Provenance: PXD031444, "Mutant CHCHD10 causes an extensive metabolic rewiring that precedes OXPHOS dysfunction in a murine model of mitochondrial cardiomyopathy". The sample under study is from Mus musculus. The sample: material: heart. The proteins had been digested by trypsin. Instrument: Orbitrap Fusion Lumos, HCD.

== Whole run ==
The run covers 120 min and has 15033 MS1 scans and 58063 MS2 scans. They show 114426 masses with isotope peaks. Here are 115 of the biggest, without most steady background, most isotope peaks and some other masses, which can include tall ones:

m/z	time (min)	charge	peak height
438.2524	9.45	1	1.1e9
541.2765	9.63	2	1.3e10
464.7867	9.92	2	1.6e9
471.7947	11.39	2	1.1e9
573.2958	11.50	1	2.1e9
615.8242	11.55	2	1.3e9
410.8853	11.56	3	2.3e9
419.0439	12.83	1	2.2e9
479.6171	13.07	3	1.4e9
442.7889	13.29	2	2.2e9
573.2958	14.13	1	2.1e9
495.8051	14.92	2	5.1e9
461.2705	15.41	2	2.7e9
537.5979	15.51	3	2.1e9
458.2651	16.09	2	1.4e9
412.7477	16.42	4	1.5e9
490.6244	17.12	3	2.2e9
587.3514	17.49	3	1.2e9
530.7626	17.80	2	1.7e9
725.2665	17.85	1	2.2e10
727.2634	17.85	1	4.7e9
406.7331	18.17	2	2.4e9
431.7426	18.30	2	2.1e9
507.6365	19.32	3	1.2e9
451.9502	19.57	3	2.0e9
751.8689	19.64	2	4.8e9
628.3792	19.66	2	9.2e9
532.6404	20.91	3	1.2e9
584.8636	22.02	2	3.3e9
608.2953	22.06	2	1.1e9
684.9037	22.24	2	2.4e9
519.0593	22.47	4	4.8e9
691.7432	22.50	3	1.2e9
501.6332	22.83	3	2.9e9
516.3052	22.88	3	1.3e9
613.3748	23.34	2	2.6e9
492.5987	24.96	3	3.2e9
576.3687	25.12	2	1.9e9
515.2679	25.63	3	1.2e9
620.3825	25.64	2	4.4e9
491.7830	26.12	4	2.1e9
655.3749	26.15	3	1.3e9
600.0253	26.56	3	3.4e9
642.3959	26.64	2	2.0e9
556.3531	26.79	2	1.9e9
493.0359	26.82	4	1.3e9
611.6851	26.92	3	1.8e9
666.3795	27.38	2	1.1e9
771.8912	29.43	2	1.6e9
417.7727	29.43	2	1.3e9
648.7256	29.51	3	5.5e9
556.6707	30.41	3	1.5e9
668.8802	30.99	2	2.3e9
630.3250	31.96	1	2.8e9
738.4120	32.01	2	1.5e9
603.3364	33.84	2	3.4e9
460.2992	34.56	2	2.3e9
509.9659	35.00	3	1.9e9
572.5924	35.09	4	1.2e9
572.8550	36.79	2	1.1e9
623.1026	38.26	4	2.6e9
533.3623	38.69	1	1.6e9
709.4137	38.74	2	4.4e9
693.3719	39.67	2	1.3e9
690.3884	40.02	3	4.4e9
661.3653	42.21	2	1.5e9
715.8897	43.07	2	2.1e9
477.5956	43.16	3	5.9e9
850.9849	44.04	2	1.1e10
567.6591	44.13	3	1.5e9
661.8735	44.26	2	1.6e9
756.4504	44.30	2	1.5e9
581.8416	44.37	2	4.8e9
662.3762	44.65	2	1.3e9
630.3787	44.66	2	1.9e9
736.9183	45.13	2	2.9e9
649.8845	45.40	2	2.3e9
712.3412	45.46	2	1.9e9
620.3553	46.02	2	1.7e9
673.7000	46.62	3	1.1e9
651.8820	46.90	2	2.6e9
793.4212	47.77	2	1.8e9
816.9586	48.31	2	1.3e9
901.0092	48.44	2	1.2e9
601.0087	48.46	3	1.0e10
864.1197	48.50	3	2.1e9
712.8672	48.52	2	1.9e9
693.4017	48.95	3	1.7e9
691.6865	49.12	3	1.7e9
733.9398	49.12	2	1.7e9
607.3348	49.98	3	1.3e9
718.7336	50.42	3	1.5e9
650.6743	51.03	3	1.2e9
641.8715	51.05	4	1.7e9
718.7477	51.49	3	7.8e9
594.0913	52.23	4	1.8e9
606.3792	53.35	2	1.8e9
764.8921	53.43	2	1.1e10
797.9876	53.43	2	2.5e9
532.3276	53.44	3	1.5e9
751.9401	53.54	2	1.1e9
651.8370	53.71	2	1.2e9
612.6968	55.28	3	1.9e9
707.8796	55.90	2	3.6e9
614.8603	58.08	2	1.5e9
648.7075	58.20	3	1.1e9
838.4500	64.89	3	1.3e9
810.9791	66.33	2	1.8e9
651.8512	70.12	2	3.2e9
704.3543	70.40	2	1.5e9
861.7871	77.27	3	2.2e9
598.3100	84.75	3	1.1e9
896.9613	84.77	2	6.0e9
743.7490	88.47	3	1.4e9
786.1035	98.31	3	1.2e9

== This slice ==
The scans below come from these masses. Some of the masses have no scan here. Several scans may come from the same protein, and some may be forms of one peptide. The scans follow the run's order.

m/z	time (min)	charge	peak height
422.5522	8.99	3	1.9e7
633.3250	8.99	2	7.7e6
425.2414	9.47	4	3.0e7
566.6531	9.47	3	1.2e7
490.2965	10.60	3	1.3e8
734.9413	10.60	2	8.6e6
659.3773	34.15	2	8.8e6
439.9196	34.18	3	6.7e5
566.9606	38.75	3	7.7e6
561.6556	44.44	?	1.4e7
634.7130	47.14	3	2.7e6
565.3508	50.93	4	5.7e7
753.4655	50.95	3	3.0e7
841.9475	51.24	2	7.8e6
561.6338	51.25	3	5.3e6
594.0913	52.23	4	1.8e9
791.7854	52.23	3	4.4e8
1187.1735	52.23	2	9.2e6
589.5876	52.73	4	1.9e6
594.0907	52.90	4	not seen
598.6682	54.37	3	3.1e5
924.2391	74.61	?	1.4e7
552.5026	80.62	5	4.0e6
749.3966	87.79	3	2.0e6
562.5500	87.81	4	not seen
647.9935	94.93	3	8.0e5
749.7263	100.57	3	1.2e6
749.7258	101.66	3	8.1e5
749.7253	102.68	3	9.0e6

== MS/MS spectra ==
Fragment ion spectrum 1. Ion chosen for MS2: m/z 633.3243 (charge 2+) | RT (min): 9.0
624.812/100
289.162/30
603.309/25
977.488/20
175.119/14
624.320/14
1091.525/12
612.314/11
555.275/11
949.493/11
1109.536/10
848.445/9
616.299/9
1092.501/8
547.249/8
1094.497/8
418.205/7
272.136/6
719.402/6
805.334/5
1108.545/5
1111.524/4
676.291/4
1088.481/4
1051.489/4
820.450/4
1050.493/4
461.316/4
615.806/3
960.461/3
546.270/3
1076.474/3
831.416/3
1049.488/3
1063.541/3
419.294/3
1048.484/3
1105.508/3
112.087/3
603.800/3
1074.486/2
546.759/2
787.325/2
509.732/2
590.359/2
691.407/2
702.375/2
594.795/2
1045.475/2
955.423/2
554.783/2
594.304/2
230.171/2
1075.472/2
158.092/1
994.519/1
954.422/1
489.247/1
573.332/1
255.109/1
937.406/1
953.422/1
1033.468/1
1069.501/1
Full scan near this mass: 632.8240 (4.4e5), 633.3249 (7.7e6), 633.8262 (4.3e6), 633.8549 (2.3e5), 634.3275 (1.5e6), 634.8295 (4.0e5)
Peak identities: 175.12 is y1 +R; 289.16 is y2 +N; 418.21 is y3 +E; 547.25 is y4 +E; 676.29 is y5 +E; 805.33 is y6 +E; 461.32 is b1 +[+304.2071]-R; 590.36 is b2 +E; 719.40 is b3 +E; 848.45 is b4 +E; 977.49 is b5 +E; 489.25 is b5++; 1091.53 is b6 +N; 546.27 is b6++; 158.09 is y1-NH3; 272.14 is y2-NH3; 787.33 is y6-H2O; 573.33 is b2-NH3; 702.38 is b3-NH3; 831.42 is b4-NH3; 960.46 is b5-NH3; 691.41 is a3; 820.45 is a4; 949.49 is a5; 1063.54 is a6; 624.32 is prec-H2O++; 624.81 is prec-NH3++; 112.09 is immonium R-NH3
Peptide: [+304.2071]-REEEENR
Posterior probability: 99%
Protein: Troponin T, cardiac muscle (Tnnt2, P50752) (or a close relative)

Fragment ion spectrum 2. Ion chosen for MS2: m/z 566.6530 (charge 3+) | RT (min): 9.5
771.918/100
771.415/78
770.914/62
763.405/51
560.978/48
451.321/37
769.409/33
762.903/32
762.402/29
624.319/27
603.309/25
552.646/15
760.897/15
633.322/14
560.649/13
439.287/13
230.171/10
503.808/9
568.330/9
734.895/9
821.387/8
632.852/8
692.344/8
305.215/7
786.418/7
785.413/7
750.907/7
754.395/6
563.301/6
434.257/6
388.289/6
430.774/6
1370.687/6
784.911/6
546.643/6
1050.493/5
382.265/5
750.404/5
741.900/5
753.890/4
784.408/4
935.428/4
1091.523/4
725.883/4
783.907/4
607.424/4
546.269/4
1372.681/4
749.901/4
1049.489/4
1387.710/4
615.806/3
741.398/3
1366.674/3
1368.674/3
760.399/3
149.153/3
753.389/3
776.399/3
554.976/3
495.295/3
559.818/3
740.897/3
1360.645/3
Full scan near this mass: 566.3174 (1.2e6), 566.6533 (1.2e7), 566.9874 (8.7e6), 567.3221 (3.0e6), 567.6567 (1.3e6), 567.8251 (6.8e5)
Peak identities: 451.32 is y1 +K[+304.2071]; 607.42 is y2 +R; 382.27 is y3++ +R; 439.29 is y4++ +N; 503.81 is y5++ +E; 568.33 is y6++ +E; 632.85 is y7++ +E; 434.26 is b1 +[+304.2071]-E; 563.30 is b2 +E; 692.34 is b3 +E; 821.39 is b4 +E; 935.43 is b5 +N; 1091.52 is b6 +R; 546.27 is b6++; 624.32 is b7++ +R; 430.77 is y4-NH3++; 495.30 is y5-NH3++; 559.82 is y6-NH3++; 615.81 is b7-NH3++; 560.65 is prec-H2O+++; 560.98 is prec-NH3+++; 305.22 is cleaved tag
Peptide: [+304.2071]-EEEENRRK[+304.2071]
Posterior probability: 99%
Protein: Troponin T, cardiac muscle (Tnnt2, P50752)

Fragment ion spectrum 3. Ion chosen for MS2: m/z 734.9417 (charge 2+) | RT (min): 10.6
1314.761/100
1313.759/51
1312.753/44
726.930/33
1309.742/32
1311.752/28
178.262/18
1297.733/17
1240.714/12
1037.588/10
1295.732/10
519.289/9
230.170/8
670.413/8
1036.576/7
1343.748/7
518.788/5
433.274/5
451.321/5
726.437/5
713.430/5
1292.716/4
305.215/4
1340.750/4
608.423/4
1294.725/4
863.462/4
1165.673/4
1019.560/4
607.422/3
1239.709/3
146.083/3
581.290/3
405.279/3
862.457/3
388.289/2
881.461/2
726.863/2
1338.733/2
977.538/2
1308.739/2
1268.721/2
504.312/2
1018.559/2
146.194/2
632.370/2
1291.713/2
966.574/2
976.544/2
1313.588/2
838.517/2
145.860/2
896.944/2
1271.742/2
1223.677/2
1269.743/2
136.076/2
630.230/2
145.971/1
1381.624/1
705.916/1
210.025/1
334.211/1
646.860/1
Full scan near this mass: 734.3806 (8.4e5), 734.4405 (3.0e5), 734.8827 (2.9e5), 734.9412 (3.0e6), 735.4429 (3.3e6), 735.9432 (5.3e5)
Peak identities: 451.32 is y1 +K[+304.2071]; 607.42 is y2 +R; 433.27 is b1 +[+304.2071]-Q; 504.31 is b2 +A; 632.37 is b3 +Q; 862.46 is b5 +TE; 1018.56 is b6 +R; 405.28 is a1; 305.22 is cleaved tag
Peptide: [+304.2071]-QAQTERK[+304.2071]
Posterior probability: 90%
Protein: Troponin T, cardiac muscle (Tnnt2, P50752)

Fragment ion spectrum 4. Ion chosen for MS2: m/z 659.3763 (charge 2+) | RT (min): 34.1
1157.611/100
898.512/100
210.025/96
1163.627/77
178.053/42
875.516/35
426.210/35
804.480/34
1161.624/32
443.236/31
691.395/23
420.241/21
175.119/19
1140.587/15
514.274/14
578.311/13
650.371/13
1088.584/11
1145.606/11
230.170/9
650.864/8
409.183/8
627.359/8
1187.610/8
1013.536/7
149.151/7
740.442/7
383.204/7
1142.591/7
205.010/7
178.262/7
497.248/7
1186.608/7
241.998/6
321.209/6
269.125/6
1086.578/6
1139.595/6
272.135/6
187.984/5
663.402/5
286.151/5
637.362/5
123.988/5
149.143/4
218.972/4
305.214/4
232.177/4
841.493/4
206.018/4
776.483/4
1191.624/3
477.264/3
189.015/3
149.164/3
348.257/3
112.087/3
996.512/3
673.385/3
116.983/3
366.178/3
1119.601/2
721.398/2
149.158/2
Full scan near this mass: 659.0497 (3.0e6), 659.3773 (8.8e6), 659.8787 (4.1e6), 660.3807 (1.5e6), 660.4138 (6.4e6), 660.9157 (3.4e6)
Peak identities: 175.12 is y1 +R; 443.24 is y4 +PGN; 514.27 is y5 +A; 627.36 is y6 +L; 740.44 is y7 +L; 841.49 is y8 +T; 898.51 is y9 +G; 420.24 is b1 +[+304.2071]-D; 477.26 is b2 +G; 578.31 is b3 +T; 691.40 is b4 +L; 804.48 is b5 +L; 875.52 is b6 +A; 272.14 is y2-NH3; 426.21 is y4-NH3; 497.25 is y5-NH3; 673.39 is b4-H2O; 663.40 is a4; 776.48 is a5; 650.37 is prec-H2O++; 650.86 is prec-NH3++; 269.13 is PGN internal; 112.09 is immonium R-NH3; 305.21 is cleaved tag
Peptide: [+304.2071]-DGTLLAPGNR
Posterior probability: 99%
Protein: Obscurin (Obscn, A2AAJ9)

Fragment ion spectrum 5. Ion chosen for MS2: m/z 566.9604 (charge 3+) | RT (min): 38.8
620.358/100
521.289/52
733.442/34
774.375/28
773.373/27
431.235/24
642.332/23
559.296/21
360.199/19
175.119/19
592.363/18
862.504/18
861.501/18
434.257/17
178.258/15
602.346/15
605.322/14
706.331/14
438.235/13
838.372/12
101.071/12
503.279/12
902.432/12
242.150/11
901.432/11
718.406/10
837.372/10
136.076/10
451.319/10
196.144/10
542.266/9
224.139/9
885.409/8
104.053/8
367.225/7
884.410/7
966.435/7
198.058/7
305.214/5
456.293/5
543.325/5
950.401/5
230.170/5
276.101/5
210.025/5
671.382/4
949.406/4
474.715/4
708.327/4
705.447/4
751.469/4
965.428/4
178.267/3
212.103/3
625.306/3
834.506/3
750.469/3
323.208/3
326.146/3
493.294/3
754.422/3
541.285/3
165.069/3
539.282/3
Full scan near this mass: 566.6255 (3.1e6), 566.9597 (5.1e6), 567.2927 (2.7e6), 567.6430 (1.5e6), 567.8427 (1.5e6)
Peak identities: 175.12 is y1 +R; 456.29 is y4 +PAL; 543.33 is y5 +S; 671.38 is y6 +Q; 605.32 is b4; 718.41 is b5 +L; 754.42 is y7-CH4SO; 101.07 is immonium Q; 104.05 is immonium M; 136.08 is immonium Y; 305.21 is cleaved tag
Peptide: [+304.2071]-GGGELYM[+15.9949]QSPALR
Posterior probability: 80%
Protein: Obscurin (Obscn, A2AAJ9), if the peptide is right

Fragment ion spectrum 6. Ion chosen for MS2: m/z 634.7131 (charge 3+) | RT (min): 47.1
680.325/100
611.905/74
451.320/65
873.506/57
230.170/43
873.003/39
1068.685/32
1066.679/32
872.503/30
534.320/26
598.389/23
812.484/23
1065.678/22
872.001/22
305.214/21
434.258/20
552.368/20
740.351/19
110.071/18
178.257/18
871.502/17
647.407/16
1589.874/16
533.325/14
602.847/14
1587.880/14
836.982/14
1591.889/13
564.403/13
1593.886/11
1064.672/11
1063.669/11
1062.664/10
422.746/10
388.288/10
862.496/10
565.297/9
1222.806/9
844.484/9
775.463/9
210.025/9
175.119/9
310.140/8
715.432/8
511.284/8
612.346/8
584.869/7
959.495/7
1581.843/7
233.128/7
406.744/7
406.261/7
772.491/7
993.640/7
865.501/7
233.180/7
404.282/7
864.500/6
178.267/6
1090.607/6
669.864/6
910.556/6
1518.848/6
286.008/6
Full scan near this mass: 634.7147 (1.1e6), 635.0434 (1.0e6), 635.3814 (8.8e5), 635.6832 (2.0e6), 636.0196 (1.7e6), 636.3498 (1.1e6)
Peak identities: 451.32 is y1 +K[+304.2071]; 564.40 is y2 +L; 1222.81 is y5 +PEK[+304.2071]; 611.91 is y5++; 434.26 is b1 +[+304.2071]-E; 565.30 is b2 +M; 680.33 is b3 +D; 669.86 is b6++ +PEK[+304.2071]; 406.26 is a1; 772.49 is PEK[+304.2071]L internal; 305.21 is cleaved tag
Peptide: [+304.2071]-EMDPEK[+304.2071]LK[+304.2071]
Posterior probability: 95%
Protein: Auxilin (Dnajc6, Q80TZ3)

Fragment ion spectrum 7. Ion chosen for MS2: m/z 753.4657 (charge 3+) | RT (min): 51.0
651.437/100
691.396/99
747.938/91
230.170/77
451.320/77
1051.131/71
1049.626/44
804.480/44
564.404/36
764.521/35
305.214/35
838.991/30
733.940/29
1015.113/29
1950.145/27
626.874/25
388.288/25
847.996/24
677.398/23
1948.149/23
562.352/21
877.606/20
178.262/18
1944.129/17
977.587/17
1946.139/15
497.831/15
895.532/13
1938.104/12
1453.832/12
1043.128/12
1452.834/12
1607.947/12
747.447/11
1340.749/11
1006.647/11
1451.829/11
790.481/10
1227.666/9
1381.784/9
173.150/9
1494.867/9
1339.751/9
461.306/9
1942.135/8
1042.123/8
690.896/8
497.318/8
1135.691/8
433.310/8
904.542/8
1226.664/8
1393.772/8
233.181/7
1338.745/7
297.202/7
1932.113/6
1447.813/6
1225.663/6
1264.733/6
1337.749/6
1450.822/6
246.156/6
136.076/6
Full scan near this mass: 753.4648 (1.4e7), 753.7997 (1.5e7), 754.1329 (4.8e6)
Peak identities: 451.32 is y1 +K[+304.2071]; 564.40 is y2 +L; 651.44 is y3 +S; 764.52 is y4 +I; 877.61 is y5 +L; 1006.65 is y6 +E; 1135.69 is y7 +E; 1264.73 is y8 +E; 1393.77 is y9 +E; 433.31 is b1 +[+304.2071]-K; 497.83 is b3++ +K[+304.2071]E; 562.35 is b4++ +E; 626.87 is b5++ +E; 1381.78 is b6 +E; 691.40 is b6++; 1494.87 is b7 +L; 747.94 is b7++; 1607.95 is b8 +I; 804.48 is b8++; 848.00 is b9++ +S; 904.54 is b10++ +L; 838.99 is b9-H2O++; 895.53 is b10-H2O++; 305.21 is cleaved tag
Peptide: [+304.2071]-KK[+304.2071]EEEELISLK[+304.2071]
Posterior probability: 95%
Close rivals: K[+304.2071]K[+304.2071]EEEELISLK[+304.2071] (prob. 5%)
Protein: Troponin T, cardiac muscle (Tnnt2, P50752)

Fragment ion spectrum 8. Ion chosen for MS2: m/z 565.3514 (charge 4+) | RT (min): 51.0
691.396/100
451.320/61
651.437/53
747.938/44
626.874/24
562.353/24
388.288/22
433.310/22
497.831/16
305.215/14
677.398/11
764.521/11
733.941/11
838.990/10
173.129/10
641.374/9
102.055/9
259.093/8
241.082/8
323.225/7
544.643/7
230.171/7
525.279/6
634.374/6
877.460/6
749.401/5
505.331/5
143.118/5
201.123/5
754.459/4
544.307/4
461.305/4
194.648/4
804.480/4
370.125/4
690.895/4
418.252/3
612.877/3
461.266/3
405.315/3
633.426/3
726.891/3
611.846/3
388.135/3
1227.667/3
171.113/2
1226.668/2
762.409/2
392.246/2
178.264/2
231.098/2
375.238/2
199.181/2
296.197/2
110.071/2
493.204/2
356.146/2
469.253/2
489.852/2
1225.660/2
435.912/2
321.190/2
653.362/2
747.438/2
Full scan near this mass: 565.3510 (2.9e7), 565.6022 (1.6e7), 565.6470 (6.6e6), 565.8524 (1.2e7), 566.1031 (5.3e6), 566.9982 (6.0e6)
Same neutral mass as scan 7, in a different charge state and at about the same time. Shared peaks include scan 7's b4++, b5++, b6++, b7++, b8++, y1, y3 and y4.
Peak identities: 451.32 is y1 +K[+304.2071]; 651.44 is y3 +SL; 764.52 is y4 +I; 433.31 is b1 +[+304.2071]-K; 497.83 is b3++ +K[+304.2071]E; 562.35 is b4++ +E; 375.24 is b4+++; 626.87 is b5++ +E; 418.25 is b5+++; 691.40 is b6++ +E; 461.27 is b6+++; 747.94 is b7++ +L; 804.48 is b8++ +I; 633.43 is y3-H2O; 838.99 is b9-H2O++; 405.32 is a1; 173.13 is IS-CO internal; 201.12 is IS internal; 231.10 is EE-CO internal; 241.08 is EE-H2O internal; 259.09 is EE internal; 370.13 is EEE-H2O internal; 388.14 is EEE internal; 102.06 is immonium E; 305.22 is cleaved tag
Peptide: [+304.2071]-KK[+304.2071]EEEELISLK[+304.2071]
Posterior probability: 90%
Close rivals: K[+304.2071]K[+304.2071]EEEELISLK[+304.2071] (prob. 5%)
Protein: Troponin T, cardiac muscle (Tnnt2, P50752)

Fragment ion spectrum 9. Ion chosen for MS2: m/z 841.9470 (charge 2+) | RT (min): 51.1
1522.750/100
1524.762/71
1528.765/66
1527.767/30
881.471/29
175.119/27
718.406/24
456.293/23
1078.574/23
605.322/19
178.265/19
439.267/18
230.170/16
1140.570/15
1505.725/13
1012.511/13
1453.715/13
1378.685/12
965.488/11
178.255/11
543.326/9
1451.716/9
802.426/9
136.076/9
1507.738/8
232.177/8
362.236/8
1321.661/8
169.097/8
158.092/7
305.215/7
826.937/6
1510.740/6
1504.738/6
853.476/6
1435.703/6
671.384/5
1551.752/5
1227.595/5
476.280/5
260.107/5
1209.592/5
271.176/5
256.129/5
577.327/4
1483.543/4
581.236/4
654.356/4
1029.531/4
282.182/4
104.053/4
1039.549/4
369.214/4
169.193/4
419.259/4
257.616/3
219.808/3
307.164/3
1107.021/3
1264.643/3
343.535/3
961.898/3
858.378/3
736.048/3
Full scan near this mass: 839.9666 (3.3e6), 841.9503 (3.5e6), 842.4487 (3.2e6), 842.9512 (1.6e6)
Peak identities: 175.12 is y1 +R; 456.29 is y4 +PAL; 543.33 is y5 +S; 671.38 is y6 +Q; 802.43 is y7 +M; 965.49 is y8 +Y; 1078.57 is y9 +L; 1264.64 is y11 +GE; 1321.66 is y12 +G; 362.24 is b1 +[+304.2071]-G; 419.26 is b2 +G; 476.28 is b3 +G; 605.32 is b4 +E; 718.41 is b5 +L; 881.47 is b6 +Y; 1012.51 is b7 +M; 1140.57 is b8 +Q; 1227.60 is b9 +S; 158.09 is y1-NH3; 271.18 is y2-NH3; 439.27 is y4-NH3; 654.36 is y6-NH3; 1209.59 is b9-H2O; 577.33 is a4; 853.48 is a6; 256.13 is SPA internal; 282.18 is PAL internal; 369.21 is SPAL internal; 104.05 is immonium M; 136.08 is immonium Y; 305.22 is cleaved tag
Peptide: [+304.2071]-GGGELYMQSPALR
Posterior probability: 99%
Protein: Obscurin (Obscn, A2AAJ9)

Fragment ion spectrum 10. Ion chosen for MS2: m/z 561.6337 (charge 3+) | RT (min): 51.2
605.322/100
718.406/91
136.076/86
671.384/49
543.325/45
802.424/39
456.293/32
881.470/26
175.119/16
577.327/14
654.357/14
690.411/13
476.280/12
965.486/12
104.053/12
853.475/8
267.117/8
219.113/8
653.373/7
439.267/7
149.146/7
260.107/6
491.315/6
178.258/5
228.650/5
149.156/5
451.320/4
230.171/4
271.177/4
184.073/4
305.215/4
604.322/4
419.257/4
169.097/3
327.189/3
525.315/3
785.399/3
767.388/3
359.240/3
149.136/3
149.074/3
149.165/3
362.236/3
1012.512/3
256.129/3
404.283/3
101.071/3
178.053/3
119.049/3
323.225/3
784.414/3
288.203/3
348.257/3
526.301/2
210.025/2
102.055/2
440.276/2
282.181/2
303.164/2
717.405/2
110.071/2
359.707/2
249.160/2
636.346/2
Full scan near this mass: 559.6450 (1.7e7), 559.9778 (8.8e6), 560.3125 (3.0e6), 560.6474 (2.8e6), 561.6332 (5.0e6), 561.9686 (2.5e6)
The same neutral mass as scan 9, in a different charge state and at about the same time. Shared peaks include scan 9's b6, b7, y1, y4, y5, y6, y7 and y8.
Peak identities: 175.12 is y1 +R; 288.20 is y2 +L; 359.24 is y3 +A; 456.29 is y4 +P; 228.65 is y4++; 543.33 is y5 +S; 671.38 is y6 +Q; 802.42 is y7 +M; 965.49 is y8 +Y; 362.24 is b1 +[+304.2071]-G; 419.26 is b2 +G; 476.28 is b3 +G; 605.32 is b4 +E; 718.41 is b5 +L; 881.47 is b6 +Y; 1012.51 is b7 +M; 271.18 is y2-NH3; 439.27 is y4-NH3; 525.32 is y5-H2O; 526.30 is y5-NH3; 653.37 is y6-H2O; 654.36 is y6-NH3; 327.19 is y6-H2O++; 784.41 is y7-H2O; 785.40 is y7-NH3; 577.33 is a4; 690.41 is a5; 853.48 is a6; 169.10 is PA internal; 256.13 is SPA internal; 260.11 is MQ internal; 282.18 is PAL internal; 101.07 is immonium Q; 102.06 is immonium E; 104.05 is immonium M; 136.08 is immonium Y; 305.22 is cleaved tag
Peptide: [+304.2071]-GGGELYMQSPALR
Posterior probability: 99%
Protein: Obscurin (Obscn, A2AAJ9)

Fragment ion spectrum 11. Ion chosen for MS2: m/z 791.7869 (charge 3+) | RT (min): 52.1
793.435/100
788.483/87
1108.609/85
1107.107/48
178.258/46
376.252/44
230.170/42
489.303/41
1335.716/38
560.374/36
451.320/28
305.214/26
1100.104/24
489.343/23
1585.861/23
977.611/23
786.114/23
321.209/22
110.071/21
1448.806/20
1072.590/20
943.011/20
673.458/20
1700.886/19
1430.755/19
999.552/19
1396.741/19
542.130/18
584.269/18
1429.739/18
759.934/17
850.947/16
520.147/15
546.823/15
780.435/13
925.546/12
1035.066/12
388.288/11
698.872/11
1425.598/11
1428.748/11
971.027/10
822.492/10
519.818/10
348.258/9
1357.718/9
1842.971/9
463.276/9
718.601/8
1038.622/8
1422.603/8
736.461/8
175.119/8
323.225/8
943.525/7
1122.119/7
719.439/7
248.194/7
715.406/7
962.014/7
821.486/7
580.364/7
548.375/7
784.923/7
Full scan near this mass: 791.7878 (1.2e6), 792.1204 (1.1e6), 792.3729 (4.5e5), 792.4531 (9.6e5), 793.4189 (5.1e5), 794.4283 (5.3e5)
Peak identities: 451.32 is y1 +K[+304.2071]; 580.36 is y2 +E; 736.46 is y3 +R; 977.61 is y5 +QL; 489.30 is y5++; 546.82 is y6++ +D; 1335.72 is y8 +NE; 1448.81 is y9 +L; 1585.86 is y10 +H; 793.44 is y10++; 1700.89 is y11 +D; 850.95 is y11++; 943.01 is y13++ +AI; 999.55 is y14++ +L; 376.25 is b1 +[+304.2071]-A; 560.37 is b3 +LA; 673.46 is b4 +I; 788.48 is b5 +D; 925.55 is b6 +H; 463.28 is b6++; 1038.62 is b7 +L; 519.82 is b7++; 1396.74 is b10 +NED; 698.87 is b10++; 962.01 is b14++; 719.44 is y3-NH3; 784.92 is y10-NH3++; 348.26 is a1; 786.11 is prec-NH3+++; 110.07 is immonium H; 305.21 is cleaved tag
Peptide: [+304.2071]-ALAIDHLNEDQLREK[+304.2071]
Posterior probability: 99%
Protein: Troponin T, cardiac muscle (Tnnt2, P50752)

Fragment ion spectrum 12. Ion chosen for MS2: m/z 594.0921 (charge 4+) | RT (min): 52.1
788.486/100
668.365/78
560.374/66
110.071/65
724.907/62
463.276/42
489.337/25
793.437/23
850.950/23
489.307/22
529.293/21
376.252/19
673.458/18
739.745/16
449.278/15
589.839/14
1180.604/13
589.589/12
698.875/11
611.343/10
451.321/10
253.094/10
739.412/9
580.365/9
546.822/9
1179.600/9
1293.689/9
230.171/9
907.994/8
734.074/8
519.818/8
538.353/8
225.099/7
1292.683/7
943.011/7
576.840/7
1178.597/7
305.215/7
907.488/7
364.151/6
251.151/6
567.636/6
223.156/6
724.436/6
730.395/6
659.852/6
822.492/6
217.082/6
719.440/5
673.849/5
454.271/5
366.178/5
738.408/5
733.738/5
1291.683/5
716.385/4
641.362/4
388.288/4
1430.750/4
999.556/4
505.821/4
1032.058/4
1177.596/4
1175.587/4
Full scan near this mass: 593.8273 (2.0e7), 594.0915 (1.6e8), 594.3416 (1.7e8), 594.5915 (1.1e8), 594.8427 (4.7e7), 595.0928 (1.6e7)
Same neutral mass as scan 11, in a different charge state and at about the same time. Shared peaks include scan 11's y1, y2, y5++, y6++, y10++, y11++, y13++ and y14++.
Peak identities: 451.32 is y1 +K[+304.2071]; 580.37 is y2 +E; 489.31 is y5++ +QLR; 546.82 is y6++ +D; 611.34 is y7++ +E; 668.37 is y8++ +N; 724.91 is y9++ +L; 793.44 is y10++ +H; 529.29 is y10+++; 850.95 is y11++ +D; 567.64 is y11+++; 907.49 is y12++ +I; 943.01 is y13++ +A; 999.56 is y14++ +L; 376.25 is b1 +[+304.2071]-A; 489.34 is b2 +L; 560.37 is b3 +A; 673.46 is b4 +I; 788.49 is b5 +D; 463.28 is b6++ +H; 519.82 is b7++ +L; 576.84 is b8++ +N; 641.36 is b9++ +E; 698.88 is b10++ +D; 719.44 is y3-NH3; 659.85 is y8-NH3++; 454.27 is b6-H2O++; 589.59 is prec-H2O++++; 589.84 is prec-NH3++++; 223.16 is HL-CO internal; 225.10 is DH-CO internal; 251.15 is HL internal; 253.09 is DH internal; 366.18 is IDH internal; 110.07 is immonium H; 305.22 is cleaved tag; 907.99 is y12++ iso1
Peptide: [+304.2071]-ALAIDHLNEDQLREK[+304.2071]
Posterior probability: 99%
Protein: Troponin T, cardiac muscle (Tnnt2, P50752)

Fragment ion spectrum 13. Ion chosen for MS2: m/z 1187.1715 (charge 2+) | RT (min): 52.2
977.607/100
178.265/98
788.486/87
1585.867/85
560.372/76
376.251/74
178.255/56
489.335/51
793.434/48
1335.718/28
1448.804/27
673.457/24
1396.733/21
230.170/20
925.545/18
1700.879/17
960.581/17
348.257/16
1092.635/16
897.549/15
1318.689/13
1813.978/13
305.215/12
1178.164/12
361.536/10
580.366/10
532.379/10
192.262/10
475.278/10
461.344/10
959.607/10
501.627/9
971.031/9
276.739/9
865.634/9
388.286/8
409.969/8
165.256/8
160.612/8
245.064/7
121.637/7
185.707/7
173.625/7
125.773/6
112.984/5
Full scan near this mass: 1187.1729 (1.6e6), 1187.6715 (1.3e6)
The same neutral mass as scan 11, at another charge and at about the same time. Recurring here: scan 11's b10, y2, y5, y8, y9, y10, y10++ and y11.
Peak identities: 580.37 is y2 +EK[+304.2071]; 977.61 is y5 +QLR; 1092.64 is y6 +D; 1335.72 is y8 +NE; 1448.80 is y9 +L; 1585.87 is y10 +H; 793.43 is y10++; 1700.88 is y11 +D; 1813.98 is y12 +I; 376.25 is b1 +[+304.2071]-A; 489.34 is b2 +L; 560.37 is b3 +A; 673.46 is b4 +I; 788.49 is b5 +D; 925.55 is b6 +H; 1396.73 is b10; 959.61 is y5-H2O; 960.58 is y5-NH3; 1318.69 is y8-NH3; 348.26 is a1; 461.34 is a2; 532.38 is a3; 897.55 is a6; 1178.16 is prec-H2O++; 305.22 is cleaved tag
Peptide: [+304.2071]-ALAIDHLNEDQLREK[+304.2071]
Posterior probability: 99%
Protein: Troponin T, cardiac muscle (Tnnt2, P50752)

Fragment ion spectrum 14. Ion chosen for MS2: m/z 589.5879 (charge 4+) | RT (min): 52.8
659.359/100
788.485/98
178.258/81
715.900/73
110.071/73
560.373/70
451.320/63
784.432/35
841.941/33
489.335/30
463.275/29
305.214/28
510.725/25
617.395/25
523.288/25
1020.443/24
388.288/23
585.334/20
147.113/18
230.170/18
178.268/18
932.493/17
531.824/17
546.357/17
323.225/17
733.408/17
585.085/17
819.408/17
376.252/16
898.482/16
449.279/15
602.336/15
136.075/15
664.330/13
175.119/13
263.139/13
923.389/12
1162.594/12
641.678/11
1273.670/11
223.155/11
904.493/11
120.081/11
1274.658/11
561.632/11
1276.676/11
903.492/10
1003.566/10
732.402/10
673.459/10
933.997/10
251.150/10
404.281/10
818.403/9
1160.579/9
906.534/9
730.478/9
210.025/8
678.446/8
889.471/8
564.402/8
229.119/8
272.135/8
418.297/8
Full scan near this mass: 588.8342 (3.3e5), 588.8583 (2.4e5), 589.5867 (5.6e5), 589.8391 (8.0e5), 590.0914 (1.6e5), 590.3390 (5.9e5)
Peak identities: 451.32 is y1 +K[+304.2071]; 602.34 is y7++; 659.36 is y8++ +N; 715.90 is y9++ +L; 784.43 is y10++ +H; 523.29 is y10+++; 841.94 is y11++ +D; 561.63 is y11+++; 898.48 is y12++ +I; 934.00 is y13++ +A; 376.25 is b1 +[+304.2071]-A; 489.34 is b2 +L; 560.37 is b3 +A; 673.46 is b4 +I; 788.49 is b5 +D; 463.28 is b6++ +H; 889.47 is y12-H2O++; 585.09 is prec-H2O++++; 585.33 is prec-NH3++++; 223.16 is HL-CO internal; 229.12 is ID internal; 251.15 is HL internal; 110.07 is immonium H; 305.21 is cleaved tag
Peptide: [+304.2071]-ALAIDHLNED[-18.0106]QLREK[+304.2071]
Posterior probability: 40%
Close rivals: [+304.2071]-ALAIDHLNE[-18.0106]DQLREK[+304.2071] (prob. 25%); [+304.2071]-ALAIDHLNEDQLRE[-18.0106]K[+304.2071] (prob. 25%)
Protein: Troponin T, cardiac muscle (Tnnt2, P50752)

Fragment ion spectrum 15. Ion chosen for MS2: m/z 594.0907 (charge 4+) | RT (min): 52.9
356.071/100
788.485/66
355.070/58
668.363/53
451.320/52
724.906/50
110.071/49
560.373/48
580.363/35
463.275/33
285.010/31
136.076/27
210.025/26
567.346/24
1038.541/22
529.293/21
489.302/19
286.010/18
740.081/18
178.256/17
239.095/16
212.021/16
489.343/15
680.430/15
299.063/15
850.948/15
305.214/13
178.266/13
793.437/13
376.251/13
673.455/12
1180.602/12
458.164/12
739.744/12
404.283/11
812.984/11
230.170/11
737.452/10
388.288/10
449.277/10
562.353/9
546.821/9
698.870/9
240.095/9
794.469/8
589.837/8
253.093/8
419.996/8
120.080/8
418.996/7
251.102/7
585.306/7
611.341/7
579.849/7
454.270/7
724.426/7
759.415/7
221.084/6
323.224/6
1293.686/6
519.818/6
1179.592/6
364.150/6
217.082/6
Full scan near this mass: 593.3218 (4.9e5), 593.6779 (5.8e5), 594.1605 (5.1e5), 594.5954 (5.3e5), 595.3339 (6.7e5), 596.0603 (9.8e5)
The same neutral mass as scan 11, at another charge. The peaks in common include that scan's b7++, b10++, y1, y2, y5++, y6++, y10++ and y11++.
Peak identities: 451.32 is y1 +K[+304.2071]; 580.36 is y2 +E; 489.30 is y5++ +QLR; 546.82 is y6++ +D; 611.34 is y7++ +E; 668.36 is y8++ +N; 724.91 is y9++ +L; 793.44 is y10++ +H; 529.29 is y10+++; 850.95 is y11++ +D; 376.25 is b1 +[+304.2071]-A; 560.37 is b3 +LA; 673.46 is b4 +I; 788.49 is b5 +D; 463.28 is b6++ +H; 519.82 is b7++ +L; 698.87 is b10++ +NED; 562.35 is y2-H2O; 454.27 is b6-H2O++; 589.84 is prec-NH3++++; 253.09 is DH internal; 110.07 is immonium H; 305.21 is cleaved tag
Peptide: [+304.2071]-ALAIDHLNEDQLREK[+304.2071]
Posterior probability: 99%
Protein: Troponin T, cardiac muscle (Tnnt2, P50752)

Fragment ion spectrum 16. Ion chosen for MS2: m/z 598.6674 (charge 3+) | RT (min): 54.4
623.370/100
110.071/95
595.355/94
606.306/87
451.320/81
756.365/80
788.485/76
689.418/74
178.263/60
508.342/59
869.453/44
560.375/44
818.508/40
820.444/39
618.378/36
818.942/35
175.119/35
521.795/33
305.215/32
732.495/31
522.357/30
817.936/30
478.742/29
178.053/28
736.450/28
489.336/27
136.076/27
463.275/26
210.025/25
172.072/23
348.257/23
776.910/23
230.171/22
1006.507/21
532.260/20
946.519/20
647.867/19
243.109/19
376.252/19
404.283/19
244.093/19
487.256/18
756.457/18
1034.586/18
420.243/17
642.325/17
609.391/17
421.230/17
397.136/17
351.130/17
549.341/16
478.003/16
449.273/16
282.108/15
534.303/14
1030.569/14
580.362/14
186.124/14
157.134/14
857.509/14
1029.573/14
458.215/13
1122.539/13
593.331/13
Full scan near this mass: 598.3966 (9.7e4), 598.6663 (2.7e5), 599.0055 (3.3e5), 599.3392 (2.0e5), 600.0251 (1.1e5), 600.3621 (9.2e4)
Compared with scan 13, this peptide measures about 579.35 Da lighter. Shared peaks include that scan's b1, b2, b3 and b5. Moved by the same mass: scan 13's y8 to 756.37 (y6 here), y9 to 869.45 (y7 here), y10 to 1006.51 (y8 here).
Peak identities: 175.12 is y1 +R; 642.33 is y5; 756.37 is y6 +N; 869.45 is y7 +L; 1006.51 is y8 +H; 376.25 is b1 +[+304.2071]-A; 489.34 is b2 +L; 560.38 is b3 +A; 788.49 is b5 +ID; 463.28 is b6++ +H; 348.26 is a1; 110.07 is immonium H; 305.22 is cleaved tag
Peptide: [+304.2071]-ALAIDHLNED[-18.0106]QLR
Posterior probability: 55%
Close rivals: [+304.2071]-ALAIDHLNE[-18.0106]DQLR (prob. 30%)
Protein: Troponin T, cardiac muscle (Tnnt2, P50752)

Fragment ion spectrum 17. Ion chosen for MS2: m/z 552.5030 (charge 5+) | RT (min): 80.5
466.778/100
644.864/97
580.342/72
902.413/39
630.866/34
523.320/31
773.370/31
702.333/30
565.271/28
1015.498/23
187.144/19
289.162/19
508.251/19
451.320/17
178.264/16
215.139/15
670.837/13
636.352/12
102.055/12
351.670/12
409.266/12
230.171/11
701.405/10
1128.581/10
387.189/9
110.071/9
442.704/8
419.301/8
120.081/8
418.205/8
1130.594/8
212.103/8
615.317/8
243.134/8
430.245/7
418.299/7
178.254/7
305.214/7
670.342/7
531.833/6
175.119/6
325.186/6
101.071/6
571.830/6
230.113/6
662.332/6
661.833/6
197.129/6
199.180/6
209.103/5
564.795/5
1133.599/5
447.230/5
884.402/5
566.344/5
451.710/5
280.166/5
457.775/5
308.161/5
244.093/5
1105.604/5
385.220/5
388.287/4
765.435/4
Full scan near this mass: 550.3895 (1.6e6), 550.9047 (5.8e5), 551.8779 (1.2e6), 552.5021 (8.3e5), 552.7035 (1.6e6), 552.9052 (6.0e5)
Peak identities: 175.12 is y1 +R; 289.16 is y2 +N; 418.21 is y3 +E; 565.27 is y4 +F; 702.33 is y5 +H; 351.67 is y5++; 773.37 is y6 +A; 387.19 is y6++; 902.41 is y7 +E; 451.71 is y7++; 1015.50 is y8 +I; 508.25 is y8++; 1128.58 is y9 +L; 564.80 is y9++; 615.32 is y10++ +T; 385.22 is b3 +RVE; 409.27 is b4++ +K[+304.2071]; 466.78 is b5++ +D; 523.32 is b6++ +L; 580.34 is b7++ +N; 644.86 is b8++ +E; 430.25 is b8+++; 701.41 is b9++ +L; 765.44 is b10++ +Q; 884.40 is y7-H2O; 442.70 is y7-H2O++; 670.34 is y11-H2O++; 670.84 is y11-NH3++; 120.08 is b2-NH3++; 457.78 is b5-H2O++; 571.83 is b7-NH3++; 636.35 is b8-NH3++; 187.14 is TL-CO internal; 197.13 is TL-H2O internal; 209.10 is AH internal; 212.10 is QT-H2O internal; 215.14 is TL internal; 230.11 is QT internal; 243.13 is EL internal; 244.09 is NE internal; 101.07 is immonium Q; 102.06 is immonium E; 110.07 is immonium H; 305.21 is cleaved tag
Peptide: RVEK[+304.2071]DLNELQTLIEAHFENR
Posterior probability: 99%
Protein: Troponin T, cardiac muscle (Tnnt2, P50752)

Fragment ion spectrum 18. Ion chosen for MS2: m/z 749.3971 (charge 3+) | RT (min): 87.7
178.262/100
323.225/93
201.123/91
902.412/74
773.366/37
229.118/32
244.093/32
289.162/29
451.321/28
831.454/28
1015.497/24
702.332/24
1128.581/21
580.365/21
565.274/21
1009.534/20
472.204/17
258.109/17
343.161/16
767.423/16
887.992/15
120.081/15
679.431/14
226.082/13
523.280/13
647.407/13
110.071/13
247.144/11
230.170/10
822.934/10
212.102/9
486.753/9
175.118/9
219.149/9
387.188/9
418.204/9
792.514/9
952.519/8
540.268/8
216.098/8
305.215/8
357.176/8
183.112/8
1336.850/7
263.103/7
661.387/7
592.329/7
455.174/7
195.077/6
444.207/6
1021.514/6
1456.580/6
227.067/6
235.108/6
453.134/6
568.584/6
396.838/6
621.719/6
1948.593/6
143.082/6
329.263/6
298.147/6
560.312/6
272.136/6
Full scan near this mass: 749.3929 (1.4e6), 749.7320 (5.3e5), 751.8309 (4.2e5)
Relative to scan 17, the neutral mass is about 512.31 Da lighter. Recurring here: that scan's y3, y4, y5, y6, y6++, y7, y8 and y9.
Peak identities: 175.12 is y1 +R; 289.16 is y2 +N; 418.20 is y3 +E; 565.27 is y4 +F; 702.33 is y5 +H; 773.37 is y6 +A; 387.19 is y6++; 902.41 is y7 +E; 1015.50 is y8 +I; 1128.58 is y9 +L; 272.14 is y2-NH3; 357.18 is LNE internal; 110.07 is immonium H; 120.08 is immonium F; 305.22 is cleaved tag
Peptide: [+304.2071]-DLNELQTLIEAHFENR
Posterior probability: 99%
Protein: Troponin T, cardiac muscle (Tnnt2, P50752)

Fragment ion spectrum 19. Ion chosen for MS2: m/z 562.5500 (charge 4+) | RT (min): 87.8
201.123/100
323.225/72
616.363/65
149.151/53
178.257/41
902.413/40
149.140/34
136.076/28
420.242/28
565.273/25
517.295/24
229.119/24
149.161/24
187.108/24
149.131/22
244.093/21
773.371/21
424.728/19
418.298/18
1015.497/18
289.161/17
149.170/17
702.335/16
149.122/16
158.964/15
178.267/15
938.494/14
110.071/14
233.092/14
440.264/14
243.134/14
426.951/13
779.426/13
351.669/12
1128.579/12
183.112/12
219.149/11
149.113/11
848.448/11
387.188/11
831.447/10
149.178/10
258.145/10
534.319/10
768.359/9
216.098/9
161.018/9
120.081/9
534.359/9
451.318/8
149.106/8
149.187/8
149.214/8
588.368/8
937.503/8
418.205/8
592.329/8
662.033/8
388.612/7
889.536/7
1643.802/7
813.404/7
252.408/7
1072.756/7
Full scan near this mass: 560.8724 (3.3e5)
Peak identities: 289.16 is y2 +NR; 418.21 is y3 +E; 565.27 is y4 +F; 702.34 is y5 +H; 351.67 is y5++; 773.37 is y6 +A; 387.19 is y6++; 902.41 is y7 +E; 1015.50 is y8 +I; 1128.58 is y9 +L; 420.24 is b1 +[+304.2071]-D; 110.07 is immonium H; 120.08 is immonium F
Peptide: [+304.2071]-DLNELQTLIEAHFENR as its M+1 isotope
Posterior probability: 98%
Protein: Troponin T, cardiac muscle (Tnnt2, P50752)

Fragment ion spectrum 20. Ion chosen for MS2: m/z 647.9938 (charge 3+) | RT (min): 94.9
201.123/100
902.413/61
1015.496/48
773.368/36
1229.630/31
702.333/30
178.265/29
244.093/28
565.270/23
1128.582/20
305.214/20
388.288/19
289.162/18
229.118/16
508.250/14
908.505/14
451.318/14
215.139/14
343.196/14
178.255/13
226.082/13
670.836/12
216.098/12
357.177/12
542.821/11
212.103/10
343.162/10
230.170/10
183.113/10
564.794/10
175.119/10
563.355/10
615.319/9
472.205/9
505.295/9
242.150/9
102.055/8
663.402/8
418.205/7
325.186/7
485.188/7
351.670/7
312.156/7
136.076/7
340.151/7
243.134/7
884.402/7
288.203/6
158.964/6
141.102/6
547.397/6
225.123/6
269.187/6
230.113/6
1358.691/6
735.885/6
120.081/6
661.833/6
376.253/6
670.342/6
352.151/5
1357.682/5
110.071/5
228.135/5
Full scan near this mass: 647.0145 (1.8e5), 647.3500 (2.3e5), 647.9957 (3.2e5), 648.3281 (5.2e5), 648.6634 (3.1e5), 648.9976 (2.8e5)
Compared with scan 18, the neutral mass is about 304.21 Da lighter. The peaks in common include scan 18's y2, y3, y4, y5, y6, y7, y8 and y9.
Peak identities: 175.12 is y1 +R; 289.16 is y2 +N; 418.21 is y3 +E; 565.27 is y4 +F; 702.33 is y5 +H; 351.67 is y5++; 773.37 is y6 +A; 902.41 is y7 +E; 1015.50 is y8 +I; 508.25 is y8++; 1128.58 is y9 +L; 564.79 is y9++; 1229.63 is y10 +T; 615.32 is y10++; 1357.68 is y11 +Q; 735.89 is y12++ +L; 229.12 is b2 +DL; 343.16 is b3 +N; 472.21 is b4 +E; 884.40 is y7-H2O; 670.34 is y11-H2O++; 670.84 is y11-NH3++; 201.12 is a2; 212.10 is QT-H2O internal; 215.14 is TL internal; 216.10 is NE-CO internal; 225.12 is EL-H2O internal; 226.08 is NE-H2O internal; 228.14 is LN internal; 230.11 is QT internal; 242.15 is LQ internal; 243.13 is EL internal; 244.09 is NE internal; 325.19 is LQT-H2O internal; 343.20 is LQT internal; 357.18 is LNE internal; 102.06 is immonium E; 110.07 is immonium H; 120.08 is immonium F; 1358.69 is y11 iso1
Peptide: DLNELQTLIEAHFENR
Posterior probability: 99%
Protein: Troponin T, cardiac muscle (Tnnt2, P50752)

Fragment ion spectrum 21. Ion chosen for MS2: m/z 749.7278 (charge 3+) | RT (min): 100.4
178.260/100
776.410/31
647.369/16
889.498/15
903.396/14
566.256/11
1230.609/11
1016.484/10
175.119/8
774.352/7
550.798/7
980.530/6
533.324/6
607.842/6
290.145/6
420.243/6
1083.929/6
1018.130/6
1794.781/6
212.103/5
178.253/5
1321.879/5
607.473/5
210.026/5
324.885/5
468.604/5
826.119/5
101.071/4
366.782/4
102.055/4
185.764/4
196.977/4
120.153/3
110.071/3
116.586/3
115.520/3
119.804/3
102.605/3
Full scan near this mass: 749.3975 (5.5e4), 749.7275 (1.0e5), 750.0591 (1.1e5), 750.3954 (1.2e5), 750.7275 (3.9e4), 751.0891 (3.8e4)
Relative to scan 18, this peptide measures about 0.99 Da heavier. Recurring here: scan 18's y1. Moved by the same mass: scan 18's y2 to 290.15, y4 to 566.26, y6 to 774.35, y7 to 903.40, y8 to 1016.48.
Peak identities: 175.12 is y1 +R; 290.15 is y2 +N[+0.9840]; 566.26 is y4 +FE; 774.35 is y6 +AH; 903.40 is y7 +E; 1016.48 is y8 +I; 1230.61 is y10 +TL; 420.24 is b1 +[+304.2071]-D; 533.32 is b2 +L; 647.37 is b3 +N; 776.41 is b4 +E; 889.50 is b5 +L; 101.07 is immonium Q; 102.06 is immonium E; 110.07 is immonium H
Peptide: [+304.2071]-DLNELQTLIEAHFEN[+0.9840]R
Posterior probability: 99%
Protein: Troponin T, cardiac muscle (Tnnt2, P50752)

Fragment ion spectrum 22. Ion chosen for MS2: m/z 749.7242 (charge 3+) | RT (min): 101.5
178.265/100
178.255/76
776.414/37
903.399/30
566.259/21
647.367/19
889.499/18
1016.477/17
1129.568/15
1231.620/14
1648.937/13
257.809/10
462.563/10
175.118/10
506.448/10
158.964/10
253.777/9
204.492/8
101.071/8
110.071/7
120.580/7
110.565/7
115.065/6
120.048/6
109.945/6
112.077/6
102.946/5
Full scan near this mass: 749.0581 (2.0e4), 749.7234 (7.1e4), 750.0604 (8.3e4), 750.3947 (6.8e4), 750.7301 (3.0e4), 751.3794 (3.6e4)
The same precursor as scan 21. Shared peaks include scan 21's b3, b4, b5, y1, y4, y7 and y8.
Peak identities: 175.12 is y1 +R; 566.26 is y4 +FEN[+0.9840]; 903.40 is y7 +EAH; 1016.48 is y8 +I; 1129.57 is y9 +L; 647.37 is b3 +[+304.2071]-DLN; 776.41 is b4 +E; 889.50 is b5 +L; 101.07 is immonium Q; 110.07 is immonium H
Peptide: [+304.2071]-DLNELQTLIEAHFEN[+0.9840]R
Posterior probability: 90%
Protein: Troponin T, cardiac muscle (Tnnt2, P50752)

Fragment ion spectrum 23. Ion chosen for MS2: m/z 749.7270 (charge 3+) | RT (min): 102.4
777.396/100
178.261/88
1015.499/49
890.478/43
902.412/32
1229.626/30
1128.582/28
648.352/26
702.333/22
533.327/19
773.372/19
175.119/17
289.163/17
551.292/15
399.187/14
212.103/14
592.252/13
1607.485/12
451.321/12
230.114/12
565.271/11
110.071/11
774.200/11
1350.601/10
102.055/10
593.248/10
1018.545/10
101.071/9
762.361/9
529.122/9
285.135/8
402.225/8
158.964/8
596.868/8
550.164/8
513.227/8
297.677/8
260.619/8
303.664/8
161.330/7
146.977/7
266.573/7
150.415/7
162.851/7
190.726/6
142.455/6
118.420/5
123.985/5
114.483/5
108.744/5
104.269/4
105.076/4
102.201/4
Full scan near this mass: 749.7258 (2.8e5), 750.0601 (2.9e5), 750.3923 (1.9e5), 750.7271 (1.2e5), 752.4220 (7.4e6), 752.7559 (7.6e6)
Against scan 18, this peptide measures about 0.99 Da heavier. The peaks in common include that scan's y1, y2, y4, y5, y6, y7, y8 and y9.
Peak identities: 175.12 is y1 +R; 289.16 is y2 +N; 565.27 is y4 +FE; 702.33 is y5 +H; 773.37 is y6 +A; 902.41 is y7 +E; 1015.50 is y8 +I; 1128.58 is y9 +L; 1229.63 is y10 +T; 533.33 is b2 +[+304.2071]-DL; 648.35 is b3 +N[+0.9840]; 777.40 is b4 +E; 890.48 is b5 +L; 1018.55 is b6 +Q; 212.10 is QT-H2O internal; 230.11 is QT internal; 285.14 is HF internal; 101.07 is immonium Q; 102.06 is immonium E; 110.07 is immonium H
Peptide: [+304.2071]-DLN[+0.9840]ELQTLIEAHFENR
Posterior probability: 99%
Protein: Troponin T, cardiac muscle (Tnnt2, P50752)

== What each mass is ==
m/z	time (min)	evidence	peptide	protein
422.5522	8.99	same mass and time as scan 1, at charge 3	[+304.2071]-REEEENR	Tnnt2 (or a close relative)
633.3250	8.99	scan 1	[+304.2071]-REEEENR	Tnnt2 (or a close relative)
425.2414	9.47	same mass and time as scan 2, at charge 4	[+304.2071]-EEEENRRK[+304.2071]	Tnnt2
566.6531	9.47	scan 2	[+304.2071]-EEEENRRK[+304.2071]	Tnnt2
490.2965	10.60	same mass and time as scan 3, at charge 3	[+304.2071]-QAQTERK[+304.2071]	Tnnt2
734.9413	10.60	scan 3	[+304.2071]-QAQTERK[+304.2071]	Tnnt2
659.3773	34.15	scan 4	[+304.2071]-DGTLLAPGNR	Obscn
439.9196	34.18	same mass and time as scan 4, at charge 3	[+304.2071]-DGTLLAPGNR	Obscn
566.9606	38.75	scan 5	[+304.2071]-GGGELYM[+15.9949]QSPALR (uncertain)	Obscn, if the peptide is right
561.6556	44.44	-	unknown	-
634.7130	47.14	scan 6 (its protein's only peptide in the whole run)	[+304.2071]-EMDPEK[+304.2071]LK[+304.2071]	Dnajc6 (rests on one peptide)
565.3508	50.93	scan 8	[+304.2071]-KK[+304.2071]EEEELISLK[+304.2071] (site uncertain)	Tnnt2
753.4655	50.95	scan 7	[+304.2071]-KK[+304.2071]EEEELISLK[+304.2071] (site uncertain)	Tnnt2
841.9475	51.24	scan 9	[+304.2071]-GGGELYMQSPALR	Obscn
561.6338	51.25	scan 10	[+304.2071]-GGGELYMQSPALR	Obscn
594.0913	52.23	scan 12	[+304.2071]-ALAIDHLNEDQLREK[+304.2071]	Tnnt2
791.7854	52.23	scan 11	[+304.2071]-ALAIDHLNEDQLREK[+304.2071]	Tnnt2
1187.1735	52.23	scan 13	[+304.2071]-ALAIDHLNEDQLREK[+304.2071]	Tnnt2
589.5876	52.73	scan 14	[+304.2071]-ALAIDHLNED[-18.0106]QLREK[+304.2071] (site uncertain)	Tnnt2
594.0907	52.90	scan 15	[+304.2071]-ALAIDHLNEDQLREK[+304.2071]	Tnnt2
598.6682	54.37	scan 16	[+304.2071]-ALAIDHLNED[-18.0106]QLR (site uncertain)	Tnnt2
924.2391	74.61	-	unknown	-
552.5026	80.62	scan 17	RVEK[+304.2071]DLNELQTLIEAHFENR	Tnnt2
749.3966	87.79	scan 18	[+304.2071]-DLNELQTLIEAHFENR	Tnnt2
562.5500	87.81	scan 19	[+304.2071]-DLNELQTLIEAHFENR as its M+1 isotope	Tnnt2
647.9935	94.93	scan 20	DLNELQTLIEAHFENR	Tnnt2
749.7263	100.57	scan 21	[+304.2071]-DLNELQTLIEAHFEN[+0.9840]R	Tnnt2
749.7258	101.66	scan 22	[+304.2071]-DLNELQTLIEAHFEN[+0.9840]R	Tnnt2
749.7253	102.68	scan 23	[+304.2071]-DLN[+0.9840]ELQTLIEAHFENR	Tnnt2

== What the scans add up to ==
- Scans 1, 2, 3, 7, 8, 11, 12, 13, 14, 15, 16, 17, 18, 19, 20, 21, 22 and 23: 8 peptides of Troponin T, cardiac muscle (Tnnt2, P50752). These scans cover residues 107-137, 172-180, 204-210 and 231-245 of its 301 residues. 1 of the peptides could also come from a close relative.
- Scans 4, 9 and 10: 2 peptides of Obscurin (Obscn, A2AAJ9). These scans cover residues 7093-7102 and 7142-7154 of its 8886 residues. Scan 5 may belong here too.